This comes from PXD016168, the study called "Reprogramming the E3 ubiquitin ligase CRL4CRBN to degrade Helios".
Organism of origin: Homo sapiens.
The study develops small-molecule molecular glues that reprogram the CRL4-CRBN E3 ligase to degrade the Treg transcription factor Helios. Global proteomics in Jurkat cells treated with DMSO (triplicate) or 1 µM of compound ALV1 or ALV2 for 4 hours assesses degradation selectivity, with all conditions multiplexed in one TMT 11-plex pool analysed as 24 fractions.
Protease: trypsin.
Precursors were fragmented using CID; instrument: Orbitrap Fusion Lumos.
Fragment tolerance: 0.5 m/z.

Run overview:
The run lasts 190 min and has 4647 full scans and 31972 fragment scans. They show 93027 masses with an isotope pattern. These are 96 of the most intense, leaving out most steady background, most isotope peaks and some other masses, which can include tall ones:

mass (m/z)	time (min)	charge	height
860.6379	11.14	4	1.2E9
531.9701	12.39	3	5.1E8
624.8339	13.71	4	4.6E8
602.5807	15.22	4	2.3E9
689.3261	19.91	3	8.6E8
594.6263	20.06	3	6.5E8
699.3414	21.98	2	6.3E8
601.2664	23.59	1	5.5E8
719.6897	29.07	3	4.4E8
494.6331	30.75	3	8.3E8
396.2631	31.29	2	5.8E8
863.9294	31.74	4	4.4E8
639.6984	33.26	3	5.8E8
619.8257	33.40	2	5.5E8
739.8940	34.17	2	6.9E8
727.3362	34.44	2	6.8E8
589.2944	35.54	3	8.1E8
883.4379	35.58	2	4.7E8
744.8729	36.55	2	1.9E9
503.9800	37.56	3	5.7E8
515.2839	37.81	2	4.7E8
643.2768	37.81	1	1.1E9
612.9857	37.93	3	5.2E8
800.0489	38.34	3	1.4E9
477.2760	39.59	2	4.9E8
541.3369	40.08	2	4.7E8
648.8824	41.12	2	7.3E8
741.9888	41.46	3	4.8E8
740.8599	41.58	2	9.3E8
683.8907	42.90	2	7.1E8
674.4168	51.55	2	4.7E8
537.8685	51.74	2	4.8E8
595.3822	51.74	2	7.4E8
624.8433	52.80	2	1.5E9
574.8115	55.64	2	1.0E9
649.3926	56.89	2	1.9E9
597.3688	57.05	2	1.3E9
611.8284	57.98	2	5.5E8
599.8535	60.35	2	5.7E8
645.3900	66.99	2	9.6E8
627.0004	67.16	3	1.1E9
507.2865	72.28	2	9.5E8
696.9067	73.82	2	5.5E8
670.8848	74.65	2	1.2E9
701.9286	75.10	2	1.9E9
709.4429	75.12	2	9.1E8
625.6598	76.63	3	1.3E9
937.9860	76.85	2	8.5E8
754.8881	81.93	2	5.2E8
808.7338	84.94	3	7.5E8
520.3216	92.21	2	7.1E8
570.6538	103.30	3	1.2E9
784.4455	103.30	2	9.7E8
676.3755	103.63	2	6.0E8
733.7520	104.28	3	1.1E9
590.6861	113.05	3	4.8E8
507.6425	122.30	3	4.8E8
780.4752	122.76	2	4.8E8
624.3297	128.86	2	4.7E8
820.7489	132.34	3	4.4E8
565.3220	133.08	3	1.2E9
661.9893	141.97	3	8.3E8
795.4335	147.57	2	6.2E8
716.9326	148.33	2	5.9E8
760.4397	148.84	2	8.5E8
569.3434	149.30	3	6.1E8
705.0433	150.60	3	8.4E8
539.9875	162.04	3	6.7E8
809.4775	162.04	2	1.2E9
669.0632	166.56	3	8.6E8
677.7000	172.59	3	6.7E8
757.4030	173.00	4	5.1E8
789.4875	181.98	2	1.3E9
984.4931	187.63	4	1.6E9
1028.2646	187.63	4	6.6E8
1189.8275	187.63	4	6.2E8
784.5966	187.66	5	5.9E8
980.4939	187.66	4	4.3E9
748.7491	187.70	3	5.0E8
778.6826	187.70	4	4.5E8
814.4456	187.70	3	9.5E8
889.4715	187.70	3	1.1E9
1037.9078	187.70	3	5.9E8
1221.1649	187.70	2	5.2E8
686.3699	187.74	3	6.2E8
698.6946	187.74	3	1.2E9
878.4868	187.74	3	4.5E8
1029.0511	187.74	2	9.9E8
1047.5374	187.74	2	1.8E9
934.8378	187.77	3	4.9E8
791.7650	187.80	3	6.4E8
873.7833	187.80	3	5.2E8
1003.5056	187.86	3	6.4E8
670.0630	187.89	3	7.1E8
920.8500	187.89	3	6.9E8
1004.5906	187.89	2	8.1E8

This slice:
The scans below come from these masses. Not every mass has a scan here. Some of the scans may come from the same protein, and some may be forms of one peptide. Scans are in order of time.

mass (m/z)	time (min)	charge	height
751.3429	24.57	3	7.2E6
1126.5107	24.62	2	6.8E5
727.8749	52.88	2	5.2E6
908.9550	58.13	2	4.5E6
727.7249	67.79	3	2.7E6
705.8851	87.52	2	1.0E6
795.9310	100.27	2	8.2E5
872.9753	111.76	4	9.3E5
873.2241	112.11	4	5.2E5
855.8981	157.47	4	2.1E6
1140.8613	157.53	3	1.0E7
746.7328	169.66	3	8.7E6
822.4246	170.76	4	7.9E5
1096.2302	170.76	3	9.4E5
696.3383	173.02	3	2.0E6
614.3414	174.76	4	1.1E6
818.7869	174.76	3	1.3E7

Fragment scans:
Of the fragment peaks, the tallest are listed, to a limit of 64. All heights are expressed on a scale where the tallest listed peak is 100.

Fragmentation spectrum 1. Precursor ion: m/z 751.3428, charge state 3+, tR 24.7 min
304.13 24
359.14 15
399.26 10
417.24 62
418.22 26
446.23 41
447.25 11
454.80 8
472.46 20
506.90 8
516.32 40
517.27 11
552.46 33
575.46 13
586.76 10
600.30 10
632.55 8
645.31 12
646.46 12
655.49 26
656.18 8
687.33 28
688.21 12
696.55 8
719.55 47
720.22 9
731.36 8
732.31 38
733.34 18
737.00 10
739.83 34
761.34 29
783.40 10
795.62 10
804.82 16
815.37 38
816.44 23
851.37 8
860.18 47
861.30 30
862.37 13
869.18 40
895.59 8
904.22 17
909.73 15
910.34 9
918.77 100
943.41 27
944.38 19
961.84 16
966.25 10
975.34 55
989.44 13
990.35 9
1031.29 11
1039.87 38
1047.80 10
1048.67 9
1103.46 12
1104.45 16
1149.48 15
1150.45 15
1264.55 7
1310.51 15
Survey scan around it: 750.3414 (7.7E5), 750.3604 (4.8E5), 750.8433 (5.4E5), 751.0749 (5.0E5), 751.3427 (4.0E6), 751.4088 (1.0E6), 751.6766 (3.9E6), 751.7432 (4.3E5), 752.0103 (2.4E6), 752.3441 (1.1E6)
Assignments: y2 = 304.13 | b1 = 359.14 | y3 = 417.24 | b2 = 446.23 | b2 iso1 = 447.25 | y4 = 516.32 | y4 iso1 = 517.27 | b8++ = 552.46 | y9++ = 575.46 | b4 = 600.30 | b9++ = 632.55 | y5 = 645.31 | y10++ = 655.49 | b5 = 687.33 | b5 iso1 = 688.21 | b10++ = 696.55 | y11++ = 719.55 | y6 = 732.31 | y6 iso1 = 733.34 | y12++ = 783.40 | b12++ = 804.82 | b6 = 815.37 | b6 iso1 = 816.44 | b13++ = 869.18 | b14++ = 918.77 | b7 = 943.41 | b7 iso1 = 944.38 | b15++ = 975.34 | y8 = 989.44 | y8 iso1 = 990.35 | b16++ = 1039.87 | b8 = 1103.46 | y9 = 1149.48
Call: [TMT6plex]-ESPGSQQC[Carbamidomethyl]C[Carbamidomethyl]QESEVLER (confidence 0.99)

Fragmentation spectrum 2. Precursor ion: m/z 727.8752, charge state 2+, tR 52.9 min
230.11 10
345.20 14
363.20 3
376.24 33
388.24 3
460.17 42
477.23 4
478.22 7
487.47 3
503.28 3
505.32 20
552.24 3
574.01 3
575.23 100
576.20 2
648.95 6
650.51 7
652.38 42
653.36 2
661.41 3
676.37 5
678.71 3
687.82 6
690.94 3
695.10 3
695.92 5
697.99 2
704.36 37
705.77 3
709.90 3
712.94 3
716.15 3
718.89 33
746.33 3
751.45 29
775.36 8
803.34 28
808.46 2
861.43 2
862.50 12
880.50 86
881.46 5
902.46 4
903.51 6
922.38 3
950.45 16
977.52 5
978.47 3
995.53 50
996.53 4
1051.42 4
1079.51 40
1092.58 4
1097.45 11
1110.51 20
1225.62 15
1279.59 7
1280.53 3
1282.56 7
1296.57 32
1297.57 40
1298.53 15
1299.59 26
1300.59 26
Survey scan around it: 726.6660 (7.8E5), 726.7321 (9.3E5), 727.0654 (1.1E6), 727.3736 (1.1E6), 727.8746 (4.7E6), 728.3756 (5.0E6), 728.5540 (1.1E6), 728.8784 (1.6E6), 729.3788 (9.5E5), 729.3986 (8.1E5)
Assignments: b1 = 345.20 | y1 = 376.24 | b2 = 460.17 | y2 = 505.32 | b3 = 575.23 | b3 iso1 = 576.20 | y3 = 652.38 | y3 iso1 = 653.36 | a4 = 676.37 | b4 = 704.36 | prec-H2O++ = 718.89 | y4 = 751.45 | a5 = 775.36 | b5 = 803.34 | y5-H2O = 862.50 | y5 = 880.50 | y5 iso1 = 881.46 | b6 = 950.45 | y6-H2O = 977.52 | y6 = 995.53 | y6 iso1 = 996.53 | b7 = 1079.51 | y7-H2O = 1092.58 | y7 = 1110.51
Call: [TMT6plex]-DDDEVFEK[TMT6plex] (confidence 0.99)

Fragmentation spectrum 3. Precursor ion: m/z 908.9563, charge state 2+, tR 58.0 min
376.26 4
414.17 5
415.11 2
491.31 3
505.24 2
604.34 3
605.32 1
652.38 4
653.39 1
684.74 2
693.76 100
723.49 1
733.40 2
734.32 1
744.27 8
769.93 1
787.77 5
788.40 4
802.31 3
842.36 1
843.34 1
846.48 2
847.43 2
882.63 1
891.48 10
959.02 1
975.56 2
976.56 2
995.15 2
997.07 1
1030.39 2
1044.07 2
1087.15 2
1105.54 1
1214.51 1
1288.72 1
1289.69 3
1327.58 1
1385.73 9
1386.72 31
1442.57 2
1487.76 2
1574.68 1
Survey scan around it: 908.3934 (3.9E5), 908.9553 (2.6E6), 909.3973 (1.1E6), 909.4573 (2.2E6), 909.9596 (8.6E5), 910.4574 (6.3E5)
Assignments: y1 = 376.26 | b4-H2O = 414.17 | y2 = 491.31 | y3 = 604.34 | y3 iso1 = 605.32 | y10++ = 693.76 | y4 = 733.40 | y11++ = 744.27 | b8 = 842.36 | y5 = 846.48 | y6 = 975.56 | y10 = 1385.73
Call: NESTPPSEELELDK[TMT6plex] (confidence 0.99)

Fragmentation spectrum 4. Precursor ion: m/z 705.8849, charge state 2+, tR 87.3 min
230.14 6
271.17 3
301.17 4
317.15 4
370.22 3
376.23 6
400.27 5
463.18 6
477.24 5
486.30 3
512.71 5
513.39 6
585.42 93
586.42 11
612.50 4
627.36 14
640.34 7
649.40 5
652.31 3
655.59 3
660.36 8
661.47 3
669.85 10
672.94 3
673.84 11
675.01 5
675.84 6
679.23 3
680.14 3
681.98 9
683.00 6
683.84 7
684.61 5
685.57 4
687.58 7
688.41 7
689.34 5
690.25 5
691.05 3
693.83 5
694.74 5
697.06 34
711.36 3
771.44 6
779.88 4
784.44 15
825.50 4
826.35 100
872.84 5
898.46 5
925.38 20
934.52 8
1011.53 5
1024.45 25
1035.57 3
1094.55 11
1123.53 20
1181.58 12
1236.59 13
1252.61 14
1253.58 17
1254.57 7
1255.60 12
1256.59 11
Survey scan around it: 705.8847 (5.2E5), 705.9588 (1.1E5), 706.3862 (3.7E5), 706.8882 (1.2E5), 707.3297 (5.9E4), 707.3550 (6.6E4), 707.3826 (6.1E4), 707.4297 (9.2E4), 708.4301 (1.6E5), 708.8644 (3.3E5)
Assignments: y2-NH3 = 271.17 | b1 = 317.15 | y3-NH3 = 370.22 | b2 = 477.24 | y4 = 486.30 | y5 = 585.42 | y5 iso1 = 586.42 | b3 = 640.34 | prec-H2O++ = 697.06 | b4 = 711.36 | y7 = 771.44 | b5 = 826.35 | b6 = 925.38 | y8 = 934.52 | b7 = 1024.45 | y9 = 1094.55 | b8 = 1123.53 | b9 = 1236.59
Call: [TMT6plex]-SC[Carbamidomethyl]YADVVVLR (confidence 0.99)

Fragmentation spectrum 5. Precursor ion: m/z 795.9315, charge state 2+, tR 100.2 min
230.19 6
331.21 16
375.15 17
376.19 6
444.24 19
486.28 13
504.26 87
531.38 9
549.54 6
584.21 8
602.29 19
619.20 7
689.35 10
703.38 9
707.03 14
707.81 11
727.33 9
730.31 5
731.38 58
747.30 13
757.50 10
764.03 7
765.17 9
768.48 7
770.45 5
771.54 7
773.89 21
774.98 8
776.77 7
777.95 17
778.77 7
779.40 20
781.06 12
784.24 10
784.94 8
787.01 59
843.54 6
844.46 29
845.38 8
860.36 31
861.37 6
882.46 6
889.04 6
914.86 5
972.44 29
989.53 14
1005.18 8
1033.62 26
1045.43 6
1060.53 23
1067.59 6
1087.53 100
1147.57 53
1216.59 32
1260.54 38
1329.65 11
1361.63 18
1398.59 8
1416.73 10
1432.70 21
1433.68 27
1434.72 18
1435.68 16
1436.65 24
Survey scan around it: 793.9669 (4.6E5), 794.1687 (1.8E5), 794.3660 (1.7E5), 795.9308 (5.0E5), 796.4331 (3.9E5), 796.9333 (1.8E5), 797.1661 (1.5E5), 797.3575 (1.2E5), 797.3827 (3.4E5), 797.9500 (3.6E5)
Assignments: b1 = 331.21 | y3 = 375.15 | b2 = 444.24 | y4-H2O or y8-H2O++ = 486.28 | y4 = 504.26 | b3 = 531.38 | b4-H2O = 584.21 | b4 = 602.29 | y5 = 619.20 | a5 = 703.38 | y6-NH3 = 730.31 | b5 = 731.38 | y6 = 747.30 | prec-H2O++ = 787.01 | b6 = 844.46 | b6 iso1 = 845.38 | y7 = 860.36 | y7 iso1 = 861.37 | b7 or y8-NH3 = 972.44 | y8 = 989.53 | y9 = 1060.53 | b8 = 1087.53 | y10 = 1147.57 | b9 = 1216.59 | y11 = 1260.54 | b10 = 1329.65 | b11 = 1416.73
Call: [TMT6plex]-TISAEIQDELSR (confidence 0.99)

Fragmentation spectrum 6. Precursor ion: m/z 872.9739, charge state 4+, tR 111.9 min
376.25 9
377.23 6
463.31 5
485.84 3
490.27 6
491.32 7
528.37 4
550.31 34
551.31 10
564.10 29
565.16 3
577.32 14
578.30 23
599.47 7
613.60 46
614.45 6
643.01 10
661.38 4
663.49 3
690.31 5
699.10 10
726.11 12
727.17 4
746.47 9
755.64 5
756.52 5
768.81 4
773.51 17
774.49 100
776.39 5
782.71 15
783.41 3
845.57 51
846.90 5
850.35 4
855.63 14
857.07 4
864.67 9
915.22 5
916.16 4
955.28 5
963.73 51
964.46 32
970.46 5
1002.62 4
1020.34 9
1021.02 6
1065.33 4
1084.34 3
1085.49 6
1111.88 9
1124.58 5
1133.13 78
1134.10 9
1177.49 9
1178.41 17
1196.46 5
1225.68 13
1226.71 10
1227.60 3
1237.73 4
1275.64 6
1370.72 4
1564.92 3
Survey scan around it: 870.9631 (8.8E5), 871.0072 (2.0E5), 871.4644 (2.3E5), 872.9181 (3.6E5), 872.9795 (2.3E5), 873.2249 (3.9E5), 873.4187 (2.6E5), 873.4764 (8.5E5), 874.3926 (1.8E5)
Assignments: b5++ = 528.37 | b6++ = 564.10 | y16+++ = 578.30 | b7++ = 613.60 | y18+++ = 643.01 | b9++ = 726.11 | b2 = 773.51 | b10++ or y22-H2O+++ = 782.71 | y17++ = 915.22 | y18++ = 963.73 | y19++ = 1020.34 | b7 = 1225.68 | b7 iso1 = 1226.71
Call: [TMT6plex]-K[TMT6plex]WPQGAVPQLPPSAPATSEMTTTPERPR (confidence 0.90)

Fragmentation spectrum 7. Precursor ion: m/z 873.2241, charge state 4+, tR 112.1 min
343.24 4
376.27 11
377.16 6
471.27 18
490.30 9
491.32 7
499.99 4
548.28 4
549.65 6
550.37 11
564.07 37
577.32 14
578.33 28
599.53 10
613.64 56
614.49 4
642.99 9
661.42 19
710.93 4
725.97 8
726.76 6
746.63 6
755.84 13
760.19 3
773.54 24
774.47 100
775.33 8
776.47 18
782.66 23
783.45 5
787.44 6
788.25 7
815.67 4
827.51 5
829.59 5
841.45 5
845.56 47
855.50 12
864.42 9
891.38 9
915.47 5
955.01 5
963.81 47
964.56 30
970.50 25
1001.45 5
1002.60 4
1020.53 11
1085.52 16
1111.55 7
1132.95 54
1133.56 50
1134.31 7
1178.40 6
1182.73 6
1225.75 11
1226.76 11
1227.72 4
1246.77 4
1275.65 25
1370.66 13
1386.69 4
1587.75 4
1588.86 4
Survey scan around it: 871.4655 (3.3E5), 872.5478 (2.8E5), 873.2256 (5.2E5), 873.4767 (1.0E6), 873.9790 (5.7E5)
Assignments: nothing assigned
Call: no peptide assigned

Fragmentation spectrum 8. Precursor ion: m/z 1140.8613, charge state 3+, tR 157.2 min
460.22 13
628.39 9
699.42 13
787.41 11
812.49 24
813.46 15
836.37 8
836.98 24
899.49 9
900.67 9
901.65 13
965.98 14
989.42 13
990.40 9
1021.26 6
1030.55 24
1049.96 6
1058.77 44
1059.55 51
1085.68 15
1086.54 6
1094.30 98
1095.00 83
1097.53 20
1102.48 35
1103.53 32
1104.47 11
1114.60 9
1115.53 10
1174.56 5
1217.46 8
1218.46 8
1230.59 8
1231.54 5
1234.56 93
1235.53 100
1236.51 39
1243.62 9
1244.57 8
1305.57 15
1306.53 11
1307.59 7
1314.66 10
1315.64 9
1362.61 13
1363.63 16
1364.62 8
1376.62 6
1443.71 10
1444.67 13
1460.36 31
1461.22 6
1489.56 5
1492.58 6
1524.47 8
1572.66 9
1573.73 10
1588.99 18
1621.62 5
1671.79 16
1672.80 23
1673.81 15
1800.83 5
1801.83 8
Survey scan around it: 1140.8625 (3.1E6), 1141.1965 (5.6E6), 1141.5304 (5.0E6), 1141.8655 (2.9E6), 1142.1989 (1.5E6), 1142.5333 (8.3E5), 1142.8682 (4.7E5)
Assignments: b2 = 460.22 | b4 = 628.39 | b5 = 699.42 | b6 = 812.49 | b6 iso1 = 813.46 | b14++ = 836.37 | b7 = 899.49 | b18++ = 1058.77 | b19++ = 1094.30 | b9-NH3 = 1097.53 | b9 = 1114.60 | y10-NH3 = 1217.46 | y10 = 1234.56 | b10 = 1243.62 | b10 iso1 = 1244.57 | y11 = 1305.57 | y11 iso1 = 1306.53 | b11 = 1314.66 | b11 iso1 = 1315.64 | y12 = 1362.61 | b12 = 1443.71 | b13 = 1572.66 | b13 iso1 = 1573.73 | b14 = 1671.79 | b15 = 1800.83
Call: [TMT6plex]-TEPAALSSQEAEEVEEEGAPDYENLQELN (confidence 0.99)

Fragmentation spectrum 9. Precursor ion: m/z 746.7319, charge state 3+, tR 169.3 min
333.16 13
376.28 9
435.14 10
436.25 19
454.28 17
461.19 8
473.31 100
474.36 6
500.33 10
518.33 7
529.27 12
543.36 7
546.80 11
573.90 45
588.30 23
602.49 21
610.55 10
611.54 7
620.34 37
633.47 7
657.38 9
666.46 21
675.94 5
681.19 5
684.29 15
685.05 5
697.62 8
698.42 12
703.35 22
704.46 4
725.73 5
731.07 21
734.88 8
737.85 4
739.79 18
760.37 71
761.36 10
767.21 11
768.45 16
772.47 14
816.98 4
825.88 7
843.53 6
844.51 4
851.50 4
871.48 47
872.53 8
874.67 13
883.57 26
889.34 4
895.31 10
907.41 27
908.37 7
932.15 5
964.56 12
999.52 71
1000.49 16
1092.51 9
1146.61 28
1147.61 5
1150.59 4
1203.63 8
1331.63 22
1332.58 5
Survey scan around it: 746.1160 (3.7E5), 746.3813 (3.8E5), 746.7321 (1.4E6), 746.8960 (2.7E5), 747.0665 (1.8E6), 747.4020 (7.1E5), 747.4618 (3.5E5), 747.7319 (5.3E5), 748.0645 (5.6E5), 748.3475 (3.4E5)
Assignments: y1 = 376.28 | b6++ = 436.25 | y6++ = 454.28 | y2 = 473.31 | y2 iso1 = 474.36 | b7++ = 500.33 | y7++ = 518.33 | b3 = 543.36 | y8++ = 546.80 | b8++ = 573.90 | y3 = 588.30 | b9++ = 602.49 | y9++ = 620.34 | b4 = 657.38 | b10++ = 666.46 | y10++ = 684.29 | y4 = 703.35 | y4 iso1 = 704.46 | b11-H2O++ = 731.07 | b11++ = 739.79 | y5 = 760.37 | y5 iso1 = 761.36 | b12++ = 768.45 | b5 = 772.47 | b13-H2O++ = 816.98 | b13++ = 825.88 | a6 = 843.53 | b6 = 871.48 | b6 iso1 = 872.53 | b14++ = 883.57 | y6-H2O = 889.34 | y6 = 907.41 | y6 iso1 = 908.37 | b15++ = 932.15 | b7 = 999.52 | b7 iso1 = 1000.49 | y8 = 1092.51 | b8 = 1146.61 | b8 iso1 = 1147.61 | b9 = 1203.63 | b10 = 1331.63 | b10 iso1 = 1332.58
Call: [TMT6plex]-SLLNDVQFGQFGDDPK[TMT6plex] (confidence 0.99)

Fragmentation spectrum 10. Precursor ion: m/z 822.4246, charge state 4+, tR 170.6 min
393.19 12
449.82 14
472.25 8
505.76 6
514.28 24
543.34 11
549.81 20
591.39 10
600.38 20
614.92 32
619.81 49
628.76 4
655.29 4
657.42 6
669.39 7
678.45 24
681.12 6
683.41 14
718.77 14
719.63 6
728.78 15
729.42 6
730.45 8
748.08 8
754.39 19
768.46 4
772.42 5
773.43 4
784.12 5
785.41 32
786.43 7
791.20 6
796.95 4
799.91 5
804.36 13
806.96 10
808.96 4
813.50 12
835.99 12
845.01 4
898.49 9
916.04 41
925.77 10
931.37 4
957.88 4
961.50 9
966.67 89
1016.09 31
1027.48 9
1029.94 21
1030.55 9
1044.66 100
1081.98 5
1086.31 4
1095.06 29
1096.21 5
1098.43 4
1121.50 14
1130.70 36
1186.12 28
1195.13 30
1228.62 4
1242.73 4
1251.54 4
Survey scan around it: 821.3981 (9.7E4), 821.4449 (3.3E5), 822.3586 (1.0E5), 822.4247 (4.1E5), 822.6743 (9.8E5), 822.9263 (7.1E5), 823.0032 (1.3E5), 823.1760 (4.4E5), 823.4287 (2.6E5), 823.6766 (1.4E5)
Assignments: b2 = 472.25 | b3 = 543.34 | y11++ = 614.92 | b4 = 657.42 | y12++ = 683.41 | y20+++ = 730.45 | y14++ or y21+++ = 754.39 | b5-NH3 = 768.46 | b5 = 785.41 | b5 iso1 = 786.43 | y15++ = 835.99 | b6 = 898.49 | y16++ = 916.04 | b15++ = 925.77 | b16++ = 961.50 | y17++ = 966.67 | y18++ = 1016.09 | b7 = 1027.48 | b17++ = 1029.94 | y19++ = 1044.66 | y20++ = 1095.06 | y21++ = 1130.70 | y22-H2O++ = 1186.12 | y22++ = 1195.13 | y11 = 1228.62 | y23++ = 1251.54
Call: [TMT6plex]-ELANQLEATGVTC[Carbamidomethyl]YAAHPGPVNSELFLR (confidence 0.99)

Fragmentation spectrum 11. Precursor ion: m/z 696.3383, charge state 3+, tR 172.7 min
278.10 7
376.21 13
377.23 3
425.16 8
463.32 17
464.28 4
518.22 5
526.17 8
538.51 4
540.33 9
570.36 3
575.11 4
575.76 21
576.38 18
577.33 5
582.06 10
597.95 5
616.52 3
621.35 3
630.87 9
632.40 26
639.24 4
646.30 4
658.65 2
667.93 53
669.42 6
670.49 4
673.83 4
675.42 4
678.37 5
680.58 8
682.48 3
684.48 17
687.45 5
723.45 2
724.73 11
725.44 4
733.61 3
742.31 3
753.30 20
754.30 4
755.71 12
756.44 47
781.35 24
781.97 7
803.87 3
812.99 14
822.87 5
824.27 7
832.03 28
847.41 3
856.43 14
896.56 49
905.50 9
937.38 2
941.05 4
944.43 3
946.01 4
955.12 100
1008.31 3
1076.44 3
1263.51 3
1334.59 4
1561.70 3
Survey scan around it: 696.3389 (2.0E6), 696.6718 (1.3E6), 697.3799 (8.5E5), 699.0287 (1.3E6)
Assignments: y2 = 278.10 | y3 = 425.16 | y4 = 526.17 | b9++ = 540.33 | b10++ = 575.76 | b11++ = 632.40 | y5 = 639.24 | b12++ = 667.93 | y6-H2O = 678.37 | b13-H2O++ = 687.45 | b14++ = 724.73 | y7 = 753.30 | y7 iso1 = 754.30 | b15++ = 781.35 | b16-H2O++ = 822.87 | y8 = 824.27 | b16++ = 832.03 | b17-H2O++ = 896.56 | b17++ = 905.50 | b18-H2O++ = 946.01 | b18++ = 955.12 | b11 = 1263.51 | b12 = 1334.59 | b15 = 1561.70
Call: [TMT6plex]-EDFASGTAAALAGGITM[Oxidation]VC[Carbamidomethyl] (confidence 0.90)

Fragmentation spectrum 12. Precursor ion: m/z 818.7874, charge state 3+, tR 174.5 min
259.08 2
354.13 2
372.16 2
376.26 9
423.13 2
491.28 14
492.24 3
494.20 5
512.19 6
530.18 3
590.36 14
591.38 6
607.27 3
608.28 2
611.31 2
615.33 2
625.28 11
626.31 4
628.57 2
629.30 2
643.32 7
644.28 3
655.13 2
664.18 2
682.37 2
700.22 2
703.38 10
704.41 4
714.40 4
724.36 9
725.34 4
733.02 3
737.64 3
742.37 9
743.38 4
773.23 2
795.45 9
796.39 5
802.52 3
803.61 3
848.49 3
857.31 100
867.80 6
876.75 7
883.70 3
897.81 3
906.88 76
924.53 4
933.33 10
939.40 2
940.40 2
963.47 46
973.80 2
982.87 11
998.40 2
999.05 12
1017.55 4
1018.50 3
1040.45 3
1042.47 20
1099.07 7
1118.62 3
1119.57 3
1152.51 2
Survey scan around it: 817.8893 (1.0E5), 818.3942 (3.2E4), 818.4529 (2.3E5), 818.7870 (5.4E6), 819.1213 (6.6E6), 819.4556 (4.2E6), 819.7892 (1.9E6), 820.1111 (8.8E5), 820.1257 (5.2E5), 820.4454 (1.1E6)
Assignments: b2 = 259.08 | b3-H2O = 354.13 | b3 = 372.16 | y1 = 376.26 | y2 = 491.28 | y2 iso1 = 492.24 | b5-H2O = 512.19 | b5 = 530.18 | y3 = 590.36 | b6-H2O = 625.28 | b6-H2O iso1 = 626.31 | b6 = 643.32 | b6 iso1 = 644.28 | y4 = 703.38 | y4 iso1 = 704.41 | a7 = 714.40 | b7-H2O = 724.36 | b7-H2O iso1 = 725.34 | y11++ = 737.64 | b7 = 742.37 | b7 iso1 = 743.38 | b8-H2O = 795.45 | b8-H2O iso1 = 796.39 | y5 = 802.52 | y14++ = 857.31 | y15++ = 906.88 | b18++ = 933.33 | y16++ or b10-H2O = 963.47 | b19++ = 982.87 | y17++ = 999.05 | y7 = 1017.55 | y18++ = 1042.47 | y8 = 1118.62
Call: EELSALVAPAFAHTSQVLVDK[TMT6plex] (confidence 0.99)

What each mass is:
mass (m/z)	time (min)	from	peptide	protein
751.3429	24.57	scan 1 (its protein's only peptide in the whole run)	[TMT6plex]-ESPGSQQC[Carbamidomethyl]C[Carbamidomethyl]QESEVLER	SP140 (or a close relative) (rests on one peptide)
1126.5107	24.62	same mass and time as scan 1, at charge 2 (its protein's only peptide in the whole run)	[TMT6plex]-ESPGSQQC[Carbamidomethyl]C[Carbamidomethyl]QESEVLER	SP140 (or a close relative) (rests on one peptide)
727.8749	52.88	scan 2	[TMT6plex]-DDDEVFEK[TMT6plex]	EIF4G1
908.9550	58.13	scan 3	NESTPPSEELELDK[TMT6plex]	TRMT10C
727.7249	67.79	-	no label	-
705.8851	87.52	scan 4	[TMT6plex]-SC[Carbamidomethyl]YADVVVLR	CAD
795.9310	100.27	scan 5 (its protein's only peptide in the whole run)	[TMT6plex]-TISAEIQDELSR	KIAA0586 (rests on one peptide)
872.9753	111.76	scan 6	[TMT6plex]-K[TMT6plex]WPQGAVPQLPPSAPATSEMTTTPERPR	CAD
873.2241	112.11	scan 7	no label	-
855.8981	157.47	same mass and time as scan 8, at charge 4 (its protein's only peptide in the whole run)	[TMT6plex]-TEPAALSSQEAEEVEEEGAPDYENLQELN	LAT (rests on one peptide)
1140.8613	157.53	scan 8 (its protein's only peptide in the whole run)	[TMT6plex]-TEPAALSSQEAEEVEEEGAPDYENLQELN	LAT (rests on one peptide)
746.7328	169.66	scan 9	[TMT6plex]-SLLNDVQFGQFGDDPK[TMT6plex]	CCNK
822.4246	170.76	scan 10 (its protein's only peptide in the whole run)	[TMT6plex]-ELANQLEATGVTC[Carbamidomethyl]YAAHPGPVNSELFLR	DHRS13 (rests on one peptide)
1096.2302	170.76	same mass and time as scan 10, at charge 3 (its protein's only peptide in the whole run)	[TMT6plex]-ELANQLEATGVTC[Carbamidomethyl]YAAHPGPVNSELFLR	DHRS13 (rests on one peptide)
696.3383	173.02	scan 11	[TMT6plex]-EDFASGTAAALAGGITM[Oxidation]VC[Carbamidomethyl]	CAD
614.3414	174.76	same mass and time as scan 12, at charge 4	EELSALVAPAFAHTSQVLVDK[TMT6plex]	CAD
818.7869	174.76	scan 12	EELSALVAPAFAHTSQVLVDK[TMT6plex]	CAD

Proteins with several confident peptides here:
- Scans 4, 6, 11 and 12: 4 peptides of Multifunctional protein CAD (CAD, P27708). These scans cover residues 572-592, 1483-1501, 1811-1838 and 2015-2024 of its 2225 residues.